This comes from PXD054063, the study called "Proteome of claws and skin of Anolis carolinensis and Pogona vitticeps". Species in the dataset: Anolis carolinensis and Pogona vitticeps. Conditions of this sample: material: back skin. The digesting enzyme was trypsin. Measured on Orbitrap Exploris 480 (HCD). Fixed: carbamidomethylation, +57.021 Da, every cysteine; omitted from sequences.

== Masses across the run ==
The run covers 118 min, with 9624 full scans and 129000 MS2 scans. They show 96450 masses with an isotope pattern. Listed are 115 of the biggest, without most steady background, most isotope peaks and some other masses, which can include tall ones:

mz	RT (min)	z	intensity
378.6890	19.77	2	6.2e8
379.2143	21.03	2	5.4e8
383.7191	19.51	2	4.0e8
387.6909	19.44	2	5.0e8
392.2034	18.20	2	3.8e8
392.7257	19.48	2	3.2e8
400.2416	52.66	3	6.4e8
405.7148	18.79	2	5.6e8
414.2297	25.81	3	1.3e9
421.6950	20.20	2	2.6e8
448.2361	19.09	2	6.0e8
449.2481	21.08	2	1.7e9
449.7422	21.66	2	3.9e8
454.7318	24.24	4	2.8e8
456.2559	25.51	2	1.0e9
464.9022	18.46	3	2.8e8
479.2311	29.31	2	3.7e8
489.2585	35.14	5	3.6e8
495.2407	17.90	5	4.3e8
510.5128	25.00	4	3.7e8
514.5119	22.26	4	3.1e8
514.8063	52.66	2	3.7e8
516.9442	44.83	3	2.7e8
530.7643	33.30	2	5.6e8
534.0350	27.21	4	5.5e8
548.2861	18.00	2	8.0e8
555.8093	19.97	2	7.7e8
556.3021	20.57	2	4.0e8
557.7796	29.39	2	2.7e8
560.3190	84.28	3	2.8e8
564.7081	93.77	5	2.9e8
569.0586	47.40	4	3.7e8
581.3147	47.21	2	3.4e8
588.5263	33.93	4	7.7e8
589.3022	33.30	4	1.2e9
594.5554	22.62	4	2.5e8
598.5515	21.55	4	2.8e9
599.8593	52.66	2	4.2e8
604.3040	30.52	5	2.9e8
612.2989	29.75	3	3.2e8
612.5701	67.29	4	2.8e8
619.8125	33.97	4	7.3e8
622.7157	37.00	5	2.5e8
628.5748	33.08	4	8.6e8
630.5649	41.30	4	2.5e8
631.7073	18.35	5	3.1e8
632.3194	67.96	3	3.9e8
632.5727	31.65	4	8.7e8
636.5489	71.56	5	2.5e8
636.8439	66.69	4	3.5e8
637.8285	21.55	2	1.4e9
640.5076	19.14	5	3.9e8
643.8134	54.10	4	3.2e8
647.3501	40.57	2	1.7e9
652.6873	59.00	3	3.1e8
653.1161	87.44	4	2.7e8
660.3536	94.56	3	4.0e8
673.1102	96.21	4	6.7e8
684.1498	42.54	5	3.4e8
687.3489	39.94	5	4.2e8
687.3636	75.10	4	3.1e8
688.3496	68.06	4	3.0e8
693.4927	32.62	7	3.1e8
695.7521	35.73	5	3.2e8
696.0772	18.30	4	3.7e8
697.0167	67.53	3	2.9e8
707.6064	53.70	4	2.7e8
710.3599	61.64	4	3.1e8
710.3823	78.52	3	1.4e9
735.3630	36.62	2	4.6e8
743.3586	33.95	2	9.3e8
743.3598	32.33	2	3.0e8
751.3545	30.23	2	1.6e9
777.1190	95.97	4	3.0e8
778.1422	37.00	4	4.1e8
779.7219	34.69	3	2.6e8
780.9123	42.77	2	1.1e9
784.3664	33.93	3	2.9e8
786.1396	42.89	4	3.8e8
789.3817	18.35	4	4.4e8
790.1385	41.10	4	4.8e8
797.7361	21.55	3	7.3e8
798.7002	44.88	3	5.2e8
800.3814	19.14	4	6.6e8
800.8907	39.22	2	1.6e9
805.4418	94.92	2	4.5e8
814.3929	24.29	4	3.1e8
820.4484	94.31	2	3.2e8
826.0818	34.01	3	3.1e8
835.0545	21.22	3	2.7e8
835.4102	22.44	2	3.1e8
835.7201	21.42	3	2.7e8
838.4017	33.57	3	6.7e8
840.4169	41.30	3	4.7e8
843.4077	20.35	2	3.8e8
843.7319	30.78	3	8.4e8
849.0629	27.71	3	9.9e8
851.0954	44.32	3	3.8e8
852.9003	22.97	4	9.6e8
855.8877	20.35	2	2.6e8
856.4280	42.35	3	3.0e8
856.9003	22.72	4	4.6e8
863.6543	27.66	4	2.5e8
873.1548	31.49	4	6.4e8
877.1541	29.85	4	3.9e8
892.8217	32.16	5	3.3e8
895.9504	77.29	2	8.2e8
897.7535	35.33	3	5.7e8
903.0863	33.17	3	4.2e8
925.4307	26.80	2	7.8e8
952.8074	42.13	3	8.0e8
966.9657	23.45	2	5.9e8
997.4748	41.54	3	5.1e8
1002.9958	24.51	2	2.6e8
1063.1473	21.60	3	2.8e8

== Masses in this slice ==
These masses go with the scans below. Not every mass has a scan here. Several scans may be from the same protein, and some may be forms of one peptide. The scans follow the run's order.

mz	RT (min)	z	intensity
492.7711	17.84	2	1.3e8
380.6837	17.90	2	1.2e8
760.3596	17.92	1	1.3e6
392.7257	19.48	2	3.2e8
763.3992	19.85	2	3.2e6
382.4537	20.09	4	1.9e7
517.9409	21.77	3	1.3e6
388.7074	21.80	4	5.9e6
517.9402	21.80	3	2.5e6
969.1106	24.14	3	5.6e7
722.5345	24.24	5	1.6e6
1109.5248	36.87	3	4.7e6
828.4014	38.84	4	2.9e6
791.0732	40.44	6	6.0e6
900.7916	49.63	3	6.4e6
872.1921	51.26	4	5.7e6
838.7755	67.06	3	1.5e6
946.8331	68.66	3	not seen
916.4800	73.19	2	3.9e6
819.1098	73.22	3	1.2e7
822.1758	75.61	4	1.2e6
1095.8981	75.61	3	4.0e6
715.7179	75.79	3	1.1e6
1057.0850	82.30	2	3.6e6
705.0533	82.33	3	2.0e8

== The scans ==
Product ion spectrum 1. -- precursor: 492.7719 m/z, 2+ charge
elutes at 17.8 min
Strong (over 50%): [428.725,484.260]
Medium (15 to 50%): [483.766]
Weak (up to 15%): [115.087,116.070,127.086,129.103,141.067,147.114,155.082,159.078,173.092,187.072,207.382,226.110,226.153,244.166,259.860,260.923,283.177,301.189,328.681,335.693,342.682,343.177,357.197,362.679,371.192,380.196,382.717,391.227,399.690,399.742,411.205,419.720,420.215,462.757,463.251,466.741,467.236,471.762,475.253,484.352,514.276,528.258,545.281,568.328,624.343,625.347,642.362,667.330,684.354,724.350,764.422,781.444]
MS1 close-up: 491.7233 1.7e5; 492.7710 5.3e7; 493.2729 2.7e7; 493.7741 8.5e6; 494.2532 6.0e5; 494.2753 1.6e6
Proposed peptides:
1) GERGQRGPK, probability 99%
From: Collagen alpha-2(I) chain (COL1A2, A0ABM5GML4)
Peak assignments: internal-GP-CO (127.086) | y1-H2O (129.103) | y1 (147.114) | internal-GP (155.082) | a2 (159.078) | b2 (187.072) | y2 (244.166) | y3-H2O (283.177) | y3 (301.189) | b6++ (342.682) | b3 (343.177) | b7-NH3++ (362.679) | b7++ (371.192) | y7-NH3++ (391.227) | y7++ (399.742) | b8-NH3++ (411.205) | b8++ (419.720) | p-H2O++ (483.766) | p-NH3++ (484.260) | b5 (528.258) | y5-NH3 (568.328) | y6-NH3 (625.347) | y6 (642.362) | b6-NH3 (667.330) | b6 (684.354) | b7-NH3 (724.350) | y7-NH3 (781.444)

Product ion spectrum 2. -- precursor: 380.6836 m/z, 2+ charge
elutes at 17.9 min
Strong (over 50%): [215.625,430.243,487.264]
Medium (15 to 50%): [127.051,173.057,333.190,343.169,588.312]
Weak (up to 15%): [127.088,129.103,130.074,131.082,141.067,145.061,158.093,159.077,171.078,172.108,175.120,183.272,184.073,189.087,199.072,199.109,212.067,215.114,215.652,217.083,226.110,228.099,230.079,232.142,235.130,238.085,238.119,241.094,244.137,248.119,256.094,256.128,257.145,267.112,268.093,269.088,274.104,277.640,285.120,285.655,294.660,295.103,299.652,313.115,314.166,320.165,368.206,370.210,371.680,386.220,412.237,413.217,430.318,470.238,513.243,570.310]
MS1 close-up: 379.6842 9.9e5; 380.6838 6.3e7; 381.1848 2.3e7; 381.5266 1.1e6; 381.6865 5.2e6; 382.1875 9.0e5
Proposed peptides:
1) GDTGPTGR, probability 99%
From: Collagen alpha-2(I) chain (COL1A2, A0ABM5GML4)
Peak assignments: internal-TG-CO (131.082) | internal-TG-H2O (141.067) | a2 (145.061) | y1-NH3 (158.093) | internal-TG (159.077) | b2 (173.057) | y1 (175.120) | internal-DT-CO (189.087) | internal-DT-H2O (199.072) | internal-PT (199.109) | y2-NH3 (215.114) | y4++ (215.625) | internal-DT (217.083) | y2 (232.142) | y5-H2O++ (235.130) | y5++ (244.137) | b3-H2O (256.094) | b3 (274.104) | y6-H2O++ (285.655) | y6++ (294.660) | b4-H2O (313.115) | y3 (333.190) | y7-H2O++ (343.169) | p-H2O++ (371.680) | y4-NH3 (413.217) | y4 (430.243) | y5-NH3 (470.238) | y5 (487.264) | y6 (588.312)

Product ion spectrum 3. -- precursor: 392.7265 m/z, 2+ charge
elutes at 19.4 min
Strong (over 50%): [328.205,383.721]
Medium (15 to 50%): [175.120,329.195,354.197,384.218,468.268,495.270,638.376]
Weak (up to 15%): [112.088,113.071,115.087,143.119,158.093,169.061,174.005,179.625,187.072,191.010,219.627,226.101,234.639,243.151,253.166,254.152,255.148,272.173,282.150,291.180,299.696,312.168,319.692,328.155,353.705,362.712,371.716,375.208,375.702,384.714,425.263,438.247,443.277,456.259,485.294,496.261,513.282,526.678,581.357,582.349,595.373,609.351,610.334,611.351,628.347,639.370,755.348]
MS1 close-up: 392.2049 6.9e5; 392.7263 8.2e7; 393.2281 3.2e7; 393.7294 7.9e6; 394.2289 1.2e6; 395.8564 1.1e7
Proposed peptides:
1) EGIRGPR, probability 99%
From: Collagen alpha-2(I) chain (COL1A2, A0ABM5GML4)
Peak assignments: R-NH3 immonium (112.088) | y1-NH3 (158.093) | b2-H2O (169.061) | y1 (175.120) | b2 (187.072) | b4-H2O++ (219.627) | y4-NH3++ (234.639) | y4++ (243.151) | y2-NH3 (255.148) | y2 (272.173) | b3-H2O (282.150) | y5-NH3++ (291.180) | y5++ (299.696) | y3-NH3 (312.168) | y6-NH3++ (319.692) | y6++ (328.205) | y3 (329.195) | p-H2O++ (383.721) | p-NH3++ (384.218) | b4-H2O (438.247) | b4 (456.259) | y4-NH3 (468.268) | y4 (485.294) | b5-H2O (495.270) | b5 (513.282) | y5-NH3 (581.357) | b6 (610.334) | y6-NH3 (638.376)

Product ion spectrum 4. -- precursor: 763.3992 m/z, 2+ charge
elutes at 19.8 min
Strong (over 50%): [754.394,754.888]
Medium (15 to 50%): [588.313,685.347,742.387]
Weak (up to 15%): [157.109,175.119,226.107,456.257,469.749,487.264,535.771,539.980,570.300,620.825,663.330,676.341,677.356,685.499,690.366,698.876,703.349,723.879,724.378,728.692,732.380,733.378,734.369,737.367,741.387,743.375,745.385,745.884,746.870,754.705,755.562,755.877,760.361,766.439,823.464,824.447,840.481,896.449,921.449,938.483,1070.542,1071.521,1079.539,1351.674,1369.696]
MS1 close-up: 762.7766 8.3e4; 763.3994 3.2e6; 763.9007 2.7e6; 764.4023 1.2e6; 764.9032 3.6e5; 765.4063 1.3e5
Relative to scan 3, the neutral mass is about 741.35 Da heavier. Shared peaks include that scan's b4 and y1. Moved by the same mass, divided by the ion's charge: that scan's b6 to 1351.674 (b14 here), y3 to 1070.542 (y11 here), y6++ to 698.876 (y14++ here).
Proposed peptides:
1) EGIRGPRGDTGPTGR, probability 99%
From: Collagen alpha-2(I) chain (COL1A2, A0ABM5GML4)
Peak assignments: y1-H2O (157.109) | y1 (175.119) | b4 (456.257) | b9++ (469.749) | y5 (487.264) | y11++ (535.771) | y6-H2O (570.300) | y6 (588.313) | b14++ (676.341) | y14-NH3++ (690.366) | y14++ (698.876) | y7 (703.349) | p-H2O++ (754.394) | p-NH3++ (754.888) | y8 (760.361) | b7 (766.439) | b8 (823.464) | b9-NH3 (921.449) | b9 (938.483) | y11 (1070.542) | b11-NH3 (1079.539) | b14 (1351.674)

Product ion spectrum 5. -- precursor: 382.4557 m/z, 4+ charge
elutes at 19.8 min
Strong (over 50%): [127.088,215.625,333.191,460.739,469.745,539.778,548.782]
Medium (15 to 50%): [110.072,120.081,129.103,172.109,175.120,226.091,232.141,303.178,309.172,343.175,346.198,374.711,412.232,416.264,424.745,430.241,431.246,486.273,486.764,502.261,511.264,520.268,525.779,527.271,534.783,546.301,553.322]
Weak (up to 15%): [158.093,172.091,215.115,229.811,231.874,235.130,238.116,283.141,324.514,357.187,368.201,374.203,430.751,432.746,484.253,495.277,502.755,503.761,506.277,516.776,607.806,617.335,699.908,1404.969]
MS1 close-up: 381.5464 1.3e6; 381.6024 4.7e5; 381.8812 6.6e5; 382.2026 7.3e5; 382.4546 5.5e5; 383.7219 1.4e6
Proposed peptides:
1) EGIRGPRGDTGPTGR picked at isotope +1, probability 99%
From: Collagen alpha-2(I) chain (COL1A2, A0ABM5GML4)
Peak assignments: y1-NH3 (158.093) | y1 (175.120) | y2-NH3 (215.115) | y4++ (215.625) | y2 (232.141) | y5-H2O++ (235.130) | y3 (333.191) | b7-H2O++ (374.711) | b8++ (412.232) | y4 (430.241) | b9-H2O++ (460.739) | b9++ (469.745) | b10-H2O++ (511.264) | b10++ (520.268) | b11-H2O++ (539.778) | b11++ (548.782)

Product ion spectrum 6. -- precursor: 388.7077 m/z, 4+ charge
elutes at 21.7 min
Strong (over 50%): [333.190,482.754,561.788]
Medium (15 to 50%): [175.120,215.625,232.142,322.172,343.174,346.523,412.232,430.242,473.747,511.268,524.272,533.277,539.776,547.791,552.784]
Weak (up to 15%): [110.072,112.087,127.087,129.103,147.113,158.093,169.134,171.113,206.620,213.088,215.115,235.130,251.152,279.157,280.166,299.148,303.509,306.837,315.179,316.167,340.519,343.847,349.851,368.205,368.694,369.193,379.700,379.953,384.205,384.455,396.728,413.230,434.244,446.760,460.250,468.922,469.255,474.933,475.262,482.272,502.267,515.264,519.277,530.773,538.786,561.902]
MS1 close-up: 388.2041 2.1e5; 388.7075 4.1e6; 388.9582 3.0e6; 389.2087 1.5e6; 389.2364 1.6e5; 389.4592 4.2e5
Relative to scan 4, this peptide measures about 26.02 Da heavier. Recurring here: scan 4's y1. Moved by the same mass, divided by the ion's charge: that scan's b4 to 482.272, b9++ to 482.754.
Proposed peptides:
1) [+26.0157]-EGIRGPRGDTGPTGR, probability 85%
2) something else, probability 15%
From: Collagen alpha-2(I) chain (COL1A2, A0ABM5GML4)
Peak assignments: R-NH3 immonium (112.087) | y1-NH3 (158.093) | internal-GI (171.113) | y1 (175.120) | y4-H2O++ (206.620) | b2 (213.088) | y2-NH3 (215.115) | y4++ (215.625) | y2 (232.142) | y5-H2O++ (235.130) | y3-H2O (315.179) | b9+++ (322.172) | y3 (333.190) | internal-GPRG (368.205) | p-H2O++++ (384.205) | p-NH3++++ (384.455) | b7++ (396.728) | y4-H2O (412.232) | y4 (430.242) | y5-H2O (469.255) | b9-H2O++ (473.747) | b4 (482.272) | b9++ (482.754) | b10-H2O++ (524.272) | b10++ (533.277) | b11-H2O++ (552.784) | b11++ (561.788)

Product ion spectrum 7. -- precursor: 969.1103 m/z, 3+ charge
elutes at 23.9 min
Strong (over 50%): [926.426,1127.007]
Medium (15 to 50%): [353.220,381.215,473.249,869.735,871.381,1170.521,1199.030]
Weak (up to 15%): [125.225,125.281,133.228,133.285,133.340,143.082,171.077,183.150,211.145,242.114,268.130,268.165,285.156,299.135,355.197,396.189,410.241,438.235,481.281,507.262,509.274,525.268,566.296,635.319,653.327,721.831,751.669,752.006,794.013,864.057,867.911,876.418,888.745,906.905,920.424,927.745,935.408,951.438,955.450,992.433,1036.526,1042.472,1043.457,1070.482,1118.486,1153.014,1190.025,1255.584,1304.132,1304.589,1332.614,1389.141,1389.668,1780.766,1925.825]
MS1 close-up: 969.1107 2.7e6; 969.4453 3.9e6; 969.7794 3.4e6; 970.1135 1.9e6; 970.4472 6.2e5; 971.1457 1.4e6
Proposed peptides:
1) GAP[+15.9949]GPIGSP[+15.9949]GVNGAP[+15.9949]GEAGRDGNP[+15.9949]GNDGAP[+15.9949]GR, probability 40%
2) something else, probability 60%
From: Collagen alpha-2(I) chain (COL1A2, A0ABM5GML4), if the peptide is right
Peak assignments: internal-P[+15.9949]G-CO (143.082) | internal-P[+15.9949]G (171.077) | internal-PI-CO (183.150) | internal-PI (211.145) | b3 (242.114) | internal-P[+15.9949]GP (268.130) | internal-GPI (268.165) | b4 (299.135) | internal-PIGS (355.197) | internal-P[+15.9949]GPI (381.215) | b5 (396.189) | internal-P[+15.9949]GPIG (438.235) | y5 (473.249) | a6 (481.281) | b6 (509.274) | internal-P[+15.9949]GPIGS (525.268) | b7 (566.296) | b8-H2O (635.319) | b8 (653.327) | y15++ (721.831) | y18++ (871.381) | y29+++ (888.745) | y19++ (906.905) | y30+++ (926.426) | y20++ (935.408) | b22-H2O++ (951.438) | y21++ (992.433) | b12 (1036.526) | y11 (1043.457) | y23++ (1070.482) | y24-NH3++ (1118.486) | y24++ (1127.007) | y25++ (1170.521) | y26-H2O++ (1190.025) | y26++ (1199.030) | y27++ (1255.584) | y29++ (1332.614) | y30++ (1389.141)

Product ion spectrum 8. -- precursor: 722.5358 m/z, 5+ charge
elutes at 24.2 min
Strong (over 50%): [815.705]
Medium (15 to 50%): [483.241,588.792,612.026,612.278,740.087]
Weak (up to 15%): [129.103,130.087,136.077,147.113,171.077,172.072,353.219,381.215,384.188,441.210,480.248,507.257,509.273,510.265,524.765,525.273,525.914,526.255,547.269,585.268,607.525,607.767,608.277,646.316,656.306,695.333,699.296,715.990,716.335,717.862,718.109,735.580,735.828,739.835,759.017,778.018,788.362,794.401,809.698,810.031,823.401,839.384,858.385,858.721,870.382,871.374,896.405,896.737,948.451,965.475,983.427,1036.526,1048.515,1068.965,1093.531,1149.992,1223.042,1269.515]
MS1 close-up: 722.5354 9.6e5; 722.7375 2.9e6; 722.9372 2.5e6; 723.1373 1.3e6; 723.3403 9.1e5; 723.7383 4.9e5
Proposed peptides:
1) GAP[+15.9949]GPIGSP[+15.9949]GVNGAP[+15.9949]GEAGRDGNP[+15.9949]GNDGAP[+15.9949]GRNGAP[+15.9949]GYK, probability 30%
2) something else, probability 70%
From: Collagen alpha-2(I) chain (COL1A2, A0ABM5GML4), if the peptide is right
Peak assignments: y1-H2O (129.103) | y1-NH3 (130.087) | Y immonium (136.077) | y1 (147.113) | internal-P[+15.9949]G (171.077) | internal-NG (172.072) | internal-P[+15.9949]GPI (381.215) | internal-P[+15.9949]GVN (384.188) | internal-P[+15.9949]GVNG (441.210) | y4 (480.248) | b6 (509.273) | y10++ (524.765) | y16+++ (525.914) | y12++ (588.792) | y13++ (646.316) | y22+++ (715.990) | y23+++ (759.017) | y24+++ (778.018) | y16++ (788.362) | y25+++ (815.705) | b10 (823.401) | y26+++ (839.384) | y27+++ (858.385) | y27+++ isotope (858.721) | y28+++ (896.405) | y28+++ isotope (896.737) | b12 (1036.526) | y10 (1048.515) | b13 (1093.531) | y25++ (1223.042)

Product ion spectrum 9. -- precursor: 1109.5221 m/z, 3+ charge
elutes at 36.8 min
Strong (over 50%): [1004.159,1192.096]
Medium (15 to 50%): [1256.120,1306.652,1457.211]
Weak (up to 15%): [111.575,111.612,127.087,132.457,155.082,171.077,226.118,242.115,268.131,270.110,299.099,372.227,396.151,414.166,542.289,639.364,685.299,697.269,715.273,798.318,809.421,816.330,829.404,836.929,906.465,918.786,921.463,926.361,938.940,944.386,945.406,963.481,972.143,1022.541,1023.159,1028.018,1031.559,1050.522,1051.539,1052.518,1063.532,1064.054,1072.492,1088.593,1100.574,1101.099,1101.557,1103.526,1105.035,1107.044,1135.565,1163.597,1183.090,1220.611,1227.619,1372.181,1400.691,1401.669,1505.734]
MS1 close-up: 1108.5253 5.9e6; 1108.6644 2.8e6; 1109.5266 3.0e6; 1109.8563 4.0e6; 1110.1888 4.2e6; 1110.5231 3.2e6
Proposed peptides:
1) GDSGPP[+15.9949]GMTGAP[+15.9949]GSAGRP[+15.9949]GP[+15.9949]P[+15.9949]GPAGISGPPGP[+15.9949]P[+15.9949]GPAGK, probability 60%
2) GDSGPPGM[+15.9949]TGAP[+15.9949]GSAGRP[+15.9949]GP[+15.9949]P[+15.9949]GPAGISGPP[+15.9949]GPP[+15.9949]GPAGK, probability 10%
3) something else, probability 30%
Positional isomers that this scan does not fully resolve.
From: Collagen alpha-2(I) chain (COL1A2, A0ABM5GML4), if the peptide is right
Peak assignments for the leading candidate: internal-GP-CO (127.087) | internal-GP (155.082) | internal-P[+15.9949]G (171.077) | internal-SGP (242.115) | internal-GPP[+15.9949] (268.131) | b4-H2O (299.099) | y4 (372.227) | b5-H2O (396.151) | b5 (414.166) | y6 (542.289) | b8-H2O (697.269) | b8 (715.273) | b9-H2O (798.318) | y9 (809.421) | b9 (816.330) | y10 (906.465) | y21++ (921.463) | b11-H2O (926.361) | b11 (944.386) | y11 (963.481) | y35+++ (1023.159) | y23++ (1028.018) | y12 (1050.522) | y24++ (1063.532) | p-H2O+++ (1103.526) | y25++ (1107.044) | y26++ (1135.565) | y13 (1163.597) | y27-H2O++ (1183.090) | y27++ (1192.096) | y14 (1220.611) | y28++ (1227.619) | y29++ (1256.120) | y30++ (1306.652) | y31++ (1372.181) | y32++ (1400.691) | y33++ (1457.211) | y34++ (1505.734)

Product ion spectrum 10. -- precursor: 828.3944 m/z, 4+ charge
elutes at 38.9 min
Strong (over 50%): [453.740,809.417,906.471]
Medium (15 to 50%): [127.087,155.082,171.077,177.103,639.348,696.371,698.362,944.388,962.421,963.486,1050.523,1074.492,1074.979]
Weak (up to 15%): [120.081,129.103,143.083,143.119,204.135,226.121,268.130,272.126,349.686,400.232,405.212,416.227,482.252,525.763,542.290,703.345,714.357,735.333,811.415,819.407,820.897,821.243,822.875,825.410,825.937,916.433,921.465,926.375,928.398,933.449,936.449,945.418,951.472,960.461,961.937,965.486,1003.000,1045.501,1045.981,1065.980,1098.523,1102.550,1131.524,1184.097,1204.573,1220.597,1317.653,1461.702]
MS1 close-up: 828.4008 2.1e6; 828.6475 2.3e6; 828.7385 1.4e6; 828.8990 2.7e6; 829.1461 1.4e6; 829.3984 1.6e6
Proposed peptides:
1) GDSGPP[+15.9949]GMTGAP[+15.9949]GSAGRP[+15.9949]GPP[+15.9949]GPAGISGPP[+15.9949]GPP[+15.9949]GPAGK, probability 20%
2) GDSGPP[+15.9949]GMTGAPGSAGRP[+15.9949]GP[+15.9949]P[+15.9949]GPAGISGPP[+15.9949]GPP[+15.9949]GPAGK, probability 5%
3) something else, probability 75%
Positional isomers that this scan does not fully resolve.
From: Collagen alpha-2(I) chain (COL1A2, A0ABM5GML4), if the peptide is right
Peak assignments for the leading candidate: internal-GP-CO (127.087) | y1-H2O (129.103) | internal-P[+15.9949]G-CO (143.083) | internal-GP (155.082) | internal-P[+15.9949]G (171.077) | y2 (204.135) | internal-GPA (226.121) | internal-GPP[+15.9949] (268.130) | y9++ (405.212) | y10++ (453.740) | y11++ (482.252) | y12++ (525.763) | y6 (542.290) | y7 (639.348) | y8 (696.371) | y17-H2O++ (714.357) | y9 (809.417) | y19-H2O++ (819.407) | y10 (906.471) | b11-H2O (926.375) | b11 (944.388) | b22++ (961.937) | y11 (963.486) | b24++ (1045.981) | y12 (1050.523) | b25-NH3++ (1065.980) | b25++ (1074.492) | y27++ (1184.097)

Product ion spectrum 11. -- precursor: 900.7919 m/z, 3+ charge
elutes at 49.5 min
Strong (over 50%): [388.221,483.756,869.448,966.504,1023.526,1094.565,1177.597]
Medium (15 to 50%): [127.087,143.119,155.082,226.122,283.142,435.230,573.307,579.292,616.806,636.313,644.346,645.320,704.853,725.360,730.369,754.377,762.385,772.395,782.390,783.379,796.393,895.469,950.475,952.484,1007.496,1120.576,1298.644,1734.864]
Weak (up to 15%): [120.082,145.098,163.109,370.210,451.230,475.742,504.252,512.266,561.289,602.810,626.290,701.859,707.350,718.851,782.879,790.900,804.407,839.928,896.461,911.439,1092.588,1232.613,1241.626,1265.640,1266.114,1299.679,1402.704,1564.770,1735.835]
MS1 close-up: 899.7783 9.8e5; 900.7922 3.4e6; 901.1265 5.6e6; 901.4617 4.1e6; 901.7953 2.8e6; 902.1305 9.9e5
Proposed peptides:
1) GIPGERGEVGPAGPQGFAGPPGAAGQP[+15.9949]GAK, probability 70%
2) something else, probability 30%
From: Collagen alpha-2(I) chain (COL1A2, A0ABM5GML4), if the peptide is right
Peak assignments: F immonium (120.082) | internal-PG-CO (127.087) | a2 (143.119) | internal-PG (155.082) | internal-GPQ (283.142) | y4-H2O (370.210) | y4 (388.221) | y10++ (435.230) | internal-PAGPQ (451.230) | y11++ (483.756) | y12++ (512.266) | y6 (573.307) | internal-PGERGE (626.290) | y7 (644.346) | b15++ (701.859) | b16++ (730.369) | y17++ (762.385) | y9 (772.395) | y18-NH3++ (782.390) | y18++ (790.900) | b8 (796.393) | y10 (869.448) | b9 (895.469) | b10 (952.484) | y11 (966.504) | y12 (1023.526) | a12 (1092.588) | y13 (1094.565) | b12 (1120.576) | b13 (1177.597) | y14 (1241.626) | y28++ (1265.640) | y15 (1298.644) | b15 (1402.704) | b19 (1734.864)

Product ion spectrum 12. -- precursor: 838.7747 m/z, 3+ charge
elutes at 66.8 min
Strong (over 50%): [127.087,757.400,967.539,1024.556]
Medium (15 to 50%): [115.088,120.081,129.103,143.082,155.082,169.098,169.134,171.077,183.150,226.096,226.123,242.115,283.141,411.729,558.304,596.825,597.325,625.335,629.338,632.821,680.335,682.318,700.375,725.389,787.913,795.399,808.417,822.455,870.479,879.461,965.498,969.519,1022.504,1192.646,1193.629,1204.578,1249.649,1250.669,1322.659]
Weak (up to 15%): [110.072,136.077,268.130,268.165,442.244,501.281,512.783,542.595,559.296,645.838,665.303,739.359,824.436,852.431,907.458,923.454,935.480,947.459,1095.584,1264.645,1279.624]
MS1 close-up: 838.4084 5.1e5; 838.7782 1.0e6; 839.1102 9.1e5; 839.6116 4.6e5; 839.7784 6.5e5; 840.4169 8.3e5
Proposed peptides:
1) GDVGPQGAIGAVGNAGPAGPLGAAGPAGTR picked at isotope +1, probability 99%
From: Collagen alpha-2(I) chain (COL1A2, A0ABM5GML4)
Peak assignments: internal-AA-CO (115.088) | internal-GP-CO (127.087) | internal-AA (143.082) | internal-GP (155.082) | internal-PA (169.098) | internal-GPL (268.165) | internal-GPQ (283.141) | y5 (501.281) | y12++ (512.783) | y6 (558.304) | y14++ (596.825) | y14++ isotope (597.325) | y15++ (625.335) | y7 (629.338) | b8 (682.318) | y8 (700.375) | y9 (757.400) | b9 (795.399) | b10 (852.431) | y10 (870.479) | b11 (923.454) | y11 (967.539) | y12 (1024.556) | y13 (1095.584) | y14 (1192.646) | y15 (1249.649) | b15 (1264.645)

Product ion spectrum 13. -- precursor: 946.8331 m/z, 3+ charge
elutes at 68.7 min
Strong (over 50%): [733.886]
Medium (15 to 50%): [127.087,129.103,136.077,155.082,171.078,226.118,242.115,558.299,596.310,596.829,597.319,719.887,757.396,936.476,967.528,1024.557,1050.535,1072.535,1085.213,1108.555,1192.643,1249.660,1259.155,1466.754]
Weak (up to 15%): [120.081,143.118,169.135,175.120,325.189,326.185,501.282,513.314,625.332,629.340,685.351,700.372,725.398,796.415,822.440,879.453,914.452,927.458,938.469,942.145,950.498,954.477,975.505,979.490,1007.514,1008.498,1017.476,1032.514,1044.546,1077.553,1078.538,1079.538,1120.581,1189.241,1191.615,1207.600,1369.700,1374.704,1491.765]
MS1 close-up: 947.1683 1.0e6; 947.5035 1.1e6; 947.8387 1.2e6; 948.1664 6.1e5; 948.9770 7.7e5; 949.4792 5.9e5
Proposed peptides:
1) GPK[+43.0058]GDVGPQGAIGAVGNAGPAGPLGAAGPAGTR, probability 35%
2) something else, probability 65%
From: Collagen alpha-2(I) chain (COL1A2, A0ABM5GML4), if the peptide is right
Peak assignments: a2 (127.087) | b2 (155.082) | y1 (175.120) | internal-PQ (226.118) | internal-GPLG (325.189) | b3 (326.185) | y5 (501.282) | y6 (558.299) | y14++ (596.829) | y15++ (625.332) | y7 (629.340) | y8 (700.372) | y9 (757.396) | y20-H2O++ (822.440) | b22-H2O++ (927.458) | b22++ (936.476) | y11-NH3 (950.498) | y11 (967.528) | y12-NH3 (1007.514) | y12 (1024.557) | y25++ (1044.546) | b12 (1120.581) | y14 (1192.643) | y15 (1249.660) | y18 (1491.765)

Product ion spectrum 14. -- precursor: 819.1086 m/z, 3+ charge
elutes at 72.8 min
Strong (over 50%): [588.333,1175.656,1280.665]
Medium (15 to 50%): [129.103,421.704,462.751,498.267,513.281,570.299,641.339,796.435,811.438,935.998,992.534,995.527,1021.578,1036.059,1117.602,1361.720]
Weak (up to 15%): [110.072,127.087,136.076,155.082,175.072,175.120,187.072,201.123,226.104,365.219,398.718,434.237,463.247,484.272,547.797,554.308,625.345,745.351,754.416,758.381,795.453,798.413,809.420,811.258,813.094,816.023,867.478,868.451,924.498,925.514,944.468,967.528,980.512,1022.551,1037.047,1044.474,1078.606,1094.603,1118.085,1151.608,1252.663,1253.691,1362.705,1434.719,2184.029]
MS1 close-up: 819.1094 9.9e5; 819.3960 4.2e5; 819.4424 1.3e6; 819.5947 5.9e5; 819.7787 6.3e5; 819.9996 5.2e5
Proposed peptides:
1) GERGLP[+15.9949]GIAGAVGEPGPLGIAGPP[+15.9949]GAR, probability 70%
2) something else, probability 30%
From: Collagen alpha-2(I) chain (COL1A2, A0ABM5GML4), if the peptide is right
Peak assignments: internal-PG-CO (127.087) | internal-PG (155.082) | y1 (175.120) | b2 (187.072) | internal-PGPL (365.219) | b8++ (398.718) | b9++ (434.237) | b10++ (462.751) | b11++ (498.267) | b5 (513.281) | b12++ (547.797) | y6 (570.299) | y13++ (588.333) | y7 (641.339) | y8 (754.416) | b8 (796.435) | y9 (811.438) | p-H2O+++ (813.094) | b9 (867.478) | b10 (924.498) | a11 (967.528) | b11 (995.527) | y11 (1021.578) | y12 (1078.606) | b12 (1094.603) | b13 (1151.608) | y13 (1175.656) | a14 (1252.663) | b14 (1280.665) | y15 (1361.720) | b16 (1434.719)

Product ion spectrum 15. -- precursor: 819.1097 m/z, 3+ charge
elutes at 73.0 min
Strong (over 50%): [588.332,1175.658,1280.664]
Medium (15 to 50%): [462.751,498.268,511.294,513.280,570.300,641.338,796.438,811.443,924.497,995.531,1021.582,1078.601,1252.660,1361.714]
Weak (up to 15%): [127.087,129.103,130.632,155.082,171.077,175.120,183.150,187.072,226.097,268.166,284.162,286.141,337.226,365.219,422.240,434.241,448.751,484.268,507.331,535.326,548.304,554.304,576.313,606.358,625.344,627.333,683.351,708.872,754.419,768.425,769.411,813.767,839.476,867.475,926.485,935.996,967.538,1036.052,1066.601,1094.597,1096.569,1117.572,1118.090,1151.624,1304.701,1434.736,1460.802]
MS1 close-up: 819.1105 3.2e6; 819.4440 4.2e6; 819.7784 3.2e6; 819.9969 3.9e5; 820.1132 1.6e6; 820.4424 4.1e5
Proposed peptides:
1) GERGLP[+15.9949]GIAGAVGEPGPLGIAGPP[+15.9949]GAR, probability 65%
2) something else, probability 35%
From: Collagen alpha-2(I) chain (COL1A2, A0ABM5GML4), if the peptide is right
Peak assignments: internal-PG-CO (127.087) | internal-PG (155.082) | internal-P[+15.9949]G (171.077) | y1 (175.120) | b2 (187.072) | internal-GPL (268.166) | internal-GLP[+15.9949] (284.162) | internal-VGE (286.141) | internal-PGPL (365.219) | internal-PGPLG (422.240) | b9++ (434.241) | b10++ (462.751) | b11++ (498.268) | y11++ (511.294) | b5 (513.280) | internal-PGPLGI (535.326) | y6 (570.300) | b13++ (576.313) | y13++ (588.332) | y7 (641.338) | b7 (683.351) | b16-H2O++ (708.872) | y8 (754.419) | b8 (796.438) | y9 (811.443) | a9 (839.476) | b9 (867.475) | b10 (924.497) | a11 (967.538) | b11 (995.531) | y11 (1021.582) | a12 (1066.601) | y12 (1078.601) | b12 (1094.597) | b25-H2O++ (1096.569) | b13 (1151.624) | y13 (1175.658) | a14 (1252.660) | b14 (1280.664) | y14 (1304.701) | y15 (1361.714) | b16 (1434.736) | y16 (1460.802)

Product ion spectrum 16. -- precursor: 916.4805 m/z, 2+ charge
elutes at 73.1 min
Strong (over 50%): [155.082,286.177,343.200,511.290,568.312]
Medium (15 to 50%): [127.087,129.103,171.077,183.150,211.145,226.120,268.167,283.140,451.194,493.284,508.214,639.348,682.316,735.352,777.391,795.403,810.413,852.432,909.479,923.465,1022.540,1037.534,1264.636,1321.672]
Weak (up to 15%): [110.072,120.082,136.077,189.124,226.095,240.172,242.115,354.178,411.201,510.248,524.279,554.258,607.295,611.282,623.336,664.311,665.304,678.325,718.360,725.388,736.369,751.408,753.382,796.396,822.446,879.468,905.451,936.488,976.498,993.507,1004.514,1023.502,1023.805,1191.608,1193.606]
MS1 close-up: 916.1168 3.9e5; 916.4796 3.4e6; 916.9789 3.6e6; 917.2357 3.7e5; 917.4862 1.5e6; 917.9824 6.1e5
Proposed peptides:
1) GDVGPQGAIGAVGNAGPAGPLG, probability 90%
From: Collagen alpha-2(I) chain (COL1A2, A0ABM5GML4)
Peak assignments: internal-GP-CO (127.087) | internal-GP (155.082) | internal-PL-CO (183.150) | y2 (189.124) | internal-PL (211.145) | internal-PQ (226.120) | y3-H2O (268.167) | internal-GPQ (283.140) | y3 (286.177) | y4 (343.200) | internal-PQGA (354.178) | y6 (511.290) | b6 (554.258) | y7 (568.312) | b7 (611.282) | y8 (639.348) | b8-H2O (664.311) | b8 (682.316) | y9-NH3 (736.369) | y9 (753.382) | b9-H2O (777.391) | b9 (795.403) | y10 (810.413) | b10 (852.432) | b11-H2O (905.451) | y11 (909.479) | b11 (923.465) | b12-H2O (1004.514) | b12 (1022.540) | y13 (1037.534) | b14 (1193.606) | b15 (1264.636) | b16 (1321.672)

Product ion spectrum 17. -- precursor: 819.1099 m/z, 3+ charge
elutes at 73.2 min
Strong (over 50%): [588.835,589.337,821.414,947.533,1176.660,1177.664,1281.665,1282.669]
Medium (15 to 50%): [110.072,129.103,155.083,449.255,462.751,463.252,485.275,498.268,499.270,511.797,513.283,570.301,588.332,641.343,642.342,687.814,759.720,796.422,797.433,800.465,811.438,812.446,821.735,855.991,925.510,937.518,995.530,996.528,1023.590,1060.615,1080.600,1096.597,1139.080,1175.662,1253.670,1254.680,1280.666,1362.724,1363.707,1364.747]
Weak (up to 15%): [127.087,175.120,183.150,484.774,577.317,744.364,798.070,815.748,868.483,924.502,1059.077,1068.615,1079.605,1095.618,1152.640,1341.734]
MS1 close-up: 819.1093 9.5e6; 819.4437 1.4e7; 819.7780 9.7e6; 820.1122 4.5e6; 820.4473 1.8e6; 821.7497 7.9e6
Proposed peptides:
1) GERGLP[+15.9949]GIAGAVGEPGPLGIAGPP[+15.9949]GAR, probability 35%
2) something else, probability 65%
From: Collagen alpha-2(I) chain (COL1A2, A0ABM5GML4), if the peptide is right
Peak assignments: y1 (175.120) | b10++ (462.751) | b11++ (498.268) | b5 (513.283) | y6 (570.301) | y13++ (588.332) | y7 (641.343) | y9 (811.438) | b10 (924.502) | b11 (995.530) | y13 (1175.662) | b14 (1280.666)

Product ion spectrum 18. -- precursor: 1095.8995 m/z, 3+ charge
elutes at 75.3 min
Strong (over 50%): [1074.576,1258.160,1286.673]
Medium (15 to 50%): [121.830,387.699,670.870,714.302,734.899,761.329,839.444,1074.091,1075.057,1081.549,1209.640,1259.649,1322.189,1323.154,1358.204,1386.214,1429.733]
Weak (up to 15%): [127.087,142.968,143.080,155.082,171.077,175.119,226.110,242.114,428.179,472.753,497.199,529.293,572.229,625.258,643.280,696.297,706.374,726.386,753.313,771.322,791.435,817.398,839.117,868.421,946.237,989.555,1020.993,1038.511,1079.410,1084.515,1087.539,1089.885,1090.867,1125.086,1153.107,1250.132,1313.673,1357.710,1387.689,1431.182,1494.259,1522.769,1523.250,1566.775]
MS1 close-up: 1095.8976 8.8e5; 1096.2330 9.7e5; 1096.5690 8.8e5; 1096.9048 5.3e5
Proposed peptides:
1) GPSGESGAAGPP[+15.9949]GTP[+15.9949]GPQGILGAP[+15.9949]GILGLP[+15.9949]GSRGER, probability 60%
2) GPSGESGAAGPP[+15.9949]GTP[+15.9949]GPQGLLGAP[+15.9949]GILGLP[+15.9949]GSRGER, probability 15%
3) something else, probability 25%
Leucine and isoleucine cannot be told apart here.
From: Collagen alpha-2(I) chain (COL1A2, A0ABM5GML4), if the peptide is right
Peak assignments for the leading candidate: a2 (127.087) | internal-AA (143.080) | b2 (155.082) | internal-P[+15.9949]G (171.077) | y1 (175.119) | b3 (242.114) | y7++ (387.699) | b5 (428.179) | y9++ (472.753) | b6-H2O (497.199) | y10++ (529.293) | b7 (572.229) | b8-H2O (625.258) | b8 (643.280) | y13++ (670.870) | b9-H2O (696.297) | y14++ (706.374) | b9 (714.302) | y15-NH3++ (726.386) | y15++ (734.899) | b10-H2O (753.313) | b10 (771.322) | y16++ (791.435) | y22++ (1074.091) | p-H2O+++ (1089.885) | y24++ (1153.107) | y25++ (1209.640) | y26++ (1258.160) | y27++ (1286.673) | y28-NH3++ (1313.673) | y28++ (1322.189) | y29++ (1357.710) | y29++ isotope (1358.204) | y30++ (1386.214) | y31++ (1429.733) | y32++ (1494.259) | y33++ (1522.769)

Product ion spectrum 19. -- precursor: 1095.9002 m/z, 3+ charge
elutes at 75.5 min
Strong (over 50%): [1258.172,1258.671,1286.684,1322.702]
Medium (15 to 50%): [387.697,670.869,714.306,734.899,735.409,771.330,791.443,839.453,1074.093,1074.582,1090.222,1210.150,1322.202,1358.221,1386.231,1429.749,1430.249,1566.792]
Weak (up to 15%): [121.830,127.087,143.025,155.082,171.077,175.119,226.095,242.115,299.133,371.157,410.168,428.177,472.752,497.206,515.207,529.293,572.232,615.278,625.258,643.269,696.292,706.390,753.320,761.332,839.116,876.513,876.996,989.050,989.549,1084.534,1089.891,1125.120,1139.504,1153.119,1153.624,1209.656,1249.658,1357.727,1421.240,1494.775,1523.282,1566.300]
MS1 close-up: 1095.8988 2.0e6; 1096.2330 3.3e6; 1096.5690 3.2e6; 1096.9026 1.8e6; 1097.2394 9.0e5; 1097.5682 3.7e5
Proposed peptides:
1) GPSGESGAAGPP[+15.9949]GTP[+15.9949]GPQGILGAP[+15.9949]GILGLP[+15.9949]GSRGER, probability 30%
2) GPSGESGAAGPP[+15.9949]GTP[+15.9949]GPQGLLGAP[+15.9949]GILGLP[+15.9949]GSRGER, probability 5%
3) something else, probability 65%
Leucine and isoleucine cannot be told apart here.
From: Collagen alpha-2(I) chain (COL1A2, A0ABM5GML4), if the peptide is right
Peak assignments for the leading candidate: a2 (127.087) | b2 (155.082) | internal-P[+15.9949]G (171.077) | y1 (175.119) | b3 (242.115) | b4 (299.133) | internal-PSGE (371.157) | y7++ (387.697) | b5-H2O (410.168) | b5 (428.177) | y9++ (472.752) | b6-H2O (497.206) | b6 (515.207) | y10++ (529.293) | b7 (572.232) | a8 (615.278) | b8-H2O (625.258) | b8 (643.269) | y13++ (670.869) | b9-H2O (696.292) | y14++ (706.390) | b9 (714.306) | y15++ (734.899) | b10-H2O (753.320) | b10 (771.330) | y16++ (791.443) | y20++ (989.050) | y20++ isotope (989.549) | y22++ (1074.093) | p-H2O+++ (1089.891) | p-NH3+++ (1090.222) | b14 (1139.504) | y24++ (1153.119) | y11-NH3 (1153.624) | y25++ (1209.656) | y25++ isotope (1210.150) | y26-NH3++ (1249.658) | y26++ (1258.172) | y26++ isotope (1258.671) | y27++ (1286.684) | y28++ (1322.202) | y28++ isotope (1322.702) | y29++ (1357.727) | y29++ isotope (1358.221) | y30++ (1386.231) | y31-NH3++ (1421.240) | y31++ (1429.749) | y31++ isotope (1430.249) | y34++ (1566.300) | y34++ isotope (1566.792)

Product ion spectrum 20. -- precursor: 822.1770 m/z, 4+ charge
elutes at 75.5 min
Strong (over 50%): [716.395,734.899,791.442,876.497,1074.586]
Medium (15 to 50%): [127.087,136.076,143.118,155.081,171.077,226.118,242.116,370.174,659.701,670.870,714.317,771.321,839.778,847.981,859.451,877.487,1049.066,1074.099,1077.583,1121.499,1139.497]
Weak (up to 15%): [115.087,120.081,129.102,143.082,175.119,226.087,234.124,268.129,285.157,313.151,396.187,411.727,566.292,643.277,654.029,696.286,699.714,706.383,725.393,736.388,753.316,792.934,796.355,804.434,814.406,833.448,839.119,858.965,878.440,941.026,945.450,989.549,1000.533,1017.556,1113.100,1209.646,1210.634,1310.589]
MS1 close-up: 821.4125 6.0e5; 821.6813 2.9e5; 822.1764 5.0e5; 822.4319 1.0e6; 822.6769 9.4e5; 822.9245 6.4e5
Proposed peptides:
1) GPSGESGAAGPP[+15.9949]GTP[+15.9949]GPQGILGAP[+15.9949]GILGLP[+15.9949]GSRGER, probability 30%
2) GPSGESGAAGPP[+15.9949]GTP[+15.9949]GPQGLLGAP[+15.9949]GILGLP[+15.9949]GSRGER, probability 5%
3) something else, probability 65%
Leucine and isoleucine cannot be told apart here.
From: Collagen alpha-2(I) chain (COL1A2, A0ABM5GML4), if the peptide is right
Peak assignments for the leading candidate: internal-AA-CO (115.087) | a2 (127.087) | internal-AA (143.082) | b2 (155.081) | internal-P[+15.9949]G (171.077) | y1 (175.119) | internal-PQ (226.118) | b3 (242.116) | internal-GPP[+15.9949] (268.129) | internal-P[+15.9949]GPQ (396.187) | internal-P[+15.9949]GPQGI (566.292) | b8 (643.277) | y20+++ (659.701) | y13++ (670.870) | b9-H2O (696.286) | y14++ (706.383) | b9 (714.317) | y22+++ (716.395) | y15++ (734.899) | b10-H2O (753.316) | b10 (771.321) | y16++ (791.442) | y26+++ (839.119) | y17++ (847.981) | y18++ (876.497) | y21++ (1017.556) | y22++ (1074.099) | b14-H2O (1121.499) | b14 (1139.497) | y25++ (1209.646) | y12-NH3 (1210.634)

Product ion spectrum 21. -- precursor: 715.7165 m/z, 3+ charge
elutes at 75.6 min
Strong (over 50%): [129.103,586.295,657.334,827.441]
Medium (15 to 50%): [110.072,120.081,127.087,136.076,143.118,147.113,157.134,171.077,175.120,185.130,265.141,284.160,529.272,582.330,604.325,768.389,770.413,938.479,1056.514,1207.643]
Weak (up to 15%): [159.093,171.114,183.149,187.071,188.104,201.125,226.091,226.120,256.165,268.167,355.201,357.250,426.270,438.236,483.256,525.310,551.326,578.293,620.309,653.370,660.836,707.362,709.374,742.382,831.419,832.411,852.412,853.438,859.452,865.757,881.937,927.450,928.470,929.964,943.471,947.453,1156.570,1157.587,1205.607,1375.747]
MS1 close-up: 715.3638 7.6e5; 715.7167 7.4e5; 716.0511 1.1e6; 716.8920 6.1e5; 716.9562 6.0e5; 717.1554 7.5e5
Proposed peptides:
1) GLP[+15.9949]GIAGAVGEP[+15.9949]GPLGIAGP[+15.9949]P[+15.9949]GAR, probability 65%
2) something else, probability 35%
From: Collagen alpha-2(I) chain (COL1A2, A0ABM5GML4), if the peptide is right
Peak assignments: a2 (143.118) | internal-IA-CO (157.134) | internal-P[+15.9949]G (171.077) | b2 (171.114) | y1 (175.120) | internal-IA (185.130) | internal-GE (187.071) | a3 (256.165) | y5++ (265.141) | internal-GPL (268.167) | b3 (284.160) | internal-P[+15.9949]GIA (355.201) | internal-P[+15.9949]GPLG (438.236) | internal-P[+15.9949]GIAGA (483.256) | b6 (525.310) | y5 (529.272) | b7 (582.330) | y6 (586.295) | y13++ (604.325) | b8 (653.370) | y7 (657.334) | y8 (770.413) | y9 (827.441) | b11 (938.479) | b14 (1205.607) | y13 (1207.643) | b16 (1375.747)

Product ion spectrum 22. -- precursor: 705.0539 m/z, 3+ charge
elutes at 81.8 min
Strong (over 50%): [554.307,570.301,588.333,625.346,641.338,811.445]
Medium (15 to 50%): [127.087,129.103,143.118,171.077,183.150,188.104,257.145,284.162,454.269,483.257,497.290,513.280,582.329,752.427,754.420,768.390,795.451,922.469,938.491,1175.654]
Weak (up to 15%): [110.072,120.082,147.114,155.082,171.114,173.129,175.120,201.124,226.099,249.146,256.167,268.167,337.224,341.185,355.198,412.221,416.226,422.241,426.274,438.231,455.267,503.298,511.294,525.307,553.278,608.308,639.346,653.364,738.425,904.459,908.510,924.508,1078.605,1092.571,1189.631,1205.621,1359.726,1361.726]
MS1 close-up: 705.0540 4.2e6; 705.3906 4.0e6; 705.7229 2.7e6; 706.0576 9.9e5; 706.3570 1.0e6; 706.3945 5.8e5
Proposed peptides:
1) GLP[+15.9949]GIAGAVGEPGPLGIAGPP[+15.9949]GAR, probability 70%
2) something else, probability 30%
From: Collagen alpha-2(I) chain (COL1A2, A0ABM5GML4), if the peptide is right
Peak assignments: internal-PG-CO (127.087) | a2 (143.118) | internal-PG (155.082) | internal-P[+15.9949]G (171.077) | b2 (171.114) | y1 (175.120) | a3 (256.167) | y5++ (257.145) | internal-GPL (268.167) | b3 (284.162) | b4 (341.185) | internal-P[+15.9949]GIA (355.198) | internal-P[+15.9949]GIAG (412.221) | y4 (416.226) | internal-PGPLG (422.241) | a5 (426.274) | b5 (454.269) | internal-P[+15.9949]GIAGA (483.257) | y11++ (511.294) | y5 (513.280) | b6 (525.307) | y6-NH3 (553.278) | y6 (570.301) | b7 (582.329) | y13++ (588.333) | y7 (641.338) | b8 (653.364) | b9 (752.427) | y8 (754.420) | y9 (811.445) | b11 (938.491) | y12 (1078.605) | b13 (1092.571) | y13 (1175.654) | b14 (1189.631) | b16 (1359.726) | y15 (1361.726)

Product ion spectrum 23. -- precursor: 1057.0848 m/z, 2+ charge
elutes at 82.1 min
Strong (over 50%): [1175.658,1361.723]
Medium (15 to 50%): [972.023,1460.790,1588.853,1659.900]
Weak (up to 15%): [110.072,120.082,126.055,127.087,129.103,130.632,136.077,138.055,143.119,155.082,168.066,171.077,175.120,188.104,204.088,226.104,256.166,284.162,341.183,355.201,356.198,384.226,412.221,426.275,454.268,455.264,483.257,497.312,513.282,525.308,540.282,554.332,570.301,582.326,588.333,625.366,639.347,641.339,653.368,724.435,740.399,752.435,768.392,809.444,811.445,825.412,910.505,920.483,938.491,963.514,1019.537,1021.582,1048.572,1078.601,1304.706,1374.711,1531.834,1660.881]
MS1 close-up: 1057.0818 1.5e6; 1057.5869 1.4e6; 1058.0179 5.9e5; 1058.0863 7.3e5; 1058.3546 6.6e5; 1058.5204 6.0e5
Proposed peptides:
1) GLP[+15.9949]GIAGAVGEPGPLGIAGPP[+15.9949]GAR, probability 70%
2) something else, probability 30%
From: Collagen alpha-2(I) chain (COL1A2, A0ABM5GML4), if the peptide is right
Peak assignments: internal-PG-CO (127.087) | a2 (143.119) | internal-PG (155.082) | internal-P[+15.9949]G (171.077) | y1 (175.120) | a3 (256.166) | b3 (284.162) | b4 (341.183) | internal-P[+15.9949]GIA (355.201) | internal-P[+15.9949]GIAG (412.221) | a5 (426.275) | b5 (454.268) | internal-P[+15.9949]GIAGA (483.257) | a6 (497.312) | y5 (513.282) | b6 (525.308) | a7 (554.332) | y6 (570.301) | b7 (582.326) | y13++ (588.333) | a8 (625.366) | y7 (641.339) | b8 (653.368) | a9 (724.435) | b9 (752.435) | y9 (811.445) | a11 (910.505) | b11-H2O (920.483) | b11 (938.491) | y22-NH3++ (963.514) | y22++ (972.023) | y11 (1021.582) | p-NH3++ (1048.572) | y12 (1078.601) | y13 (1175.658) | y14 (1304.706) | y15 (1361.723) | y16 (1460.790) | y17 (1531.834) | y18 (1588.853) | y19 (1659.900)

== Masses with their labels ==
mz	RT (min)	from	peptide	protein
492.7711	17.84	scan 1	GERGQRGPK	COL1A2
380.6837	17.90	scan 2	GDTGPTGR	COL1A2
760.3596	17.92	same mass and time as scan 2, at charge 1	GDTGPTGR	COL1A2
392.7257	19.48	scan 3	EGIRGPR	COL1A2
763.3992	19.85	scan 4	EGIRGPRGDTGPTGR	COL1A2
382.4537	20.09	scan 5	EGIRGPRGDTGPTGR picked at isotope +1	COL1A2
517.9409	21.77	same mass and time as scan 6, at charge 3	[+26.0157]-EGIRGPRGDTGPTGR	COL1A2
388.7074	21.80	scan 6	[+26.0157]-EGIRGPRGDTGPTGR	COL1A2
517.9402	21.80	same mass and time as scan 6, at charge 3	[+26.0157]-EGIRGPRGDTGPTGR	COL1A2
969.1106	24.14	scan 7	GAP[+15.9949]GPIGSP[+15.9949]GVNGAP[+15.9949]GEAGRDGNP[+15.9949]GNDGAP[+15.9949]GR (only a guess)	COL1A2, if the peptide is right
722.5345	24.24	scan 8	GAP[+15.9949]GPIGSP[+15.9949]GVNGAP[+15.9949]GEAGRDGNP[+15.9949]GNDGAP[+15.9949]GRNGAP[+15.9949]GYK (only a guess)	COL1A2, if the peptide is right
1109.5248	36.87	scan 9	GDSGPP[+15.9949]GMTGAP[+15.9949]GSAGRP[+15.9949]GP[+15.9949]P[+15.9949]GPAGISGPPGP[+15.9949]P[+15.9949]GPAGK (uncertain)	COL1A2, if the peptide is right
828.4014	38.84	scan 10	GDSGPP[+15.9949]GMTGAP[+15.9949]GSAGRP[+15.9949]GPP[+15.9949]GPAGISGPP[+15.9949]GPP[+15.9949]GPAGK (only a guess)	COL1A2, if the peptide is right
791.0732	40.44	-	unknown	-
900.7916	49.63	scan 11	GIPGERGEVGPAGPQGFAGPPGAAGQP[+15.9949]GAK (uncertain)	COL1A2, if the peptide is right
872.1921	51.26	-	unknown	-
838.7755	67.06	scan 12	GDVGPQGAIGAVGNAGPAGPLGAAGPAGTR picked at isotope +1	COL1A2
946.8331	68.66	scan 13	GPK[+43.0058]GDVGPQGAIGAVGNAGPAGPLGAAGPAGTR (only a guess)	COL1A2, if the peptide is right
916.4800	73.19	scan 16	GDVGPQGAIGAVGNAGPAGPLG	COL1A2
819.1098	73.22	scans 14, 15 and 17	GERGLP[+15.9949]GIAGAVGEPGPLGIAGPP[+15.9949]GAR (uncertain)	COL1A2, if the peptide is right
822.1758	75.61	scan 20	GPSGESGAAGPP[+15.9949]GTP[+15.9949]GPQGILGAP[+15.9949]GILGLP[+15.9949]GSRGER (only a guess)	COL1A2, if the peptide is right
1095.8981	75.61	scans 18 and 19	GPSGESGAAGPP[+15.9949]GTP[+15.9949]GPQGILGAP[+15.9949]GILGLP[+15.9949]GSRGER (uncertain)	COL1A2, if the peptide is right
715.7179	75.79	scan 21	GLP[+15.9949]GIAGAVGEP[+15.9949]GPLGIAGP[+15.9949]P[+15.9949]GAR (uncertain)	COL1A2, if the peptide is right
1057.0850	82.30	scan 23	GLP[+15.9949]GIAGAVGEPGPLGIAGPP[+15.9949]GAR (uncertain)	COL1A2, if the peptide is right
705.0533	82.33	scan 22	GLP[+15.9949]GIAGAVGEPGPLGIAGPP[+15.9949]GAR (uncertain)	COL1A2, if the peptide is right

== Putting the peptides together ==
- Scans 1, 2, 3, 4, 5, 6, 12 and 16: 6 peptides of Collagen alpha-2(I) chain (COL1A2, A0ABM5GML4). These scans cover residues 720-758 and 797-811 of its 1345 residues. Scans 7, 8, 9, 10, 11, 13, 14, 15, 17, 18, 19, 20, 21, 22 and 23 may belong here too.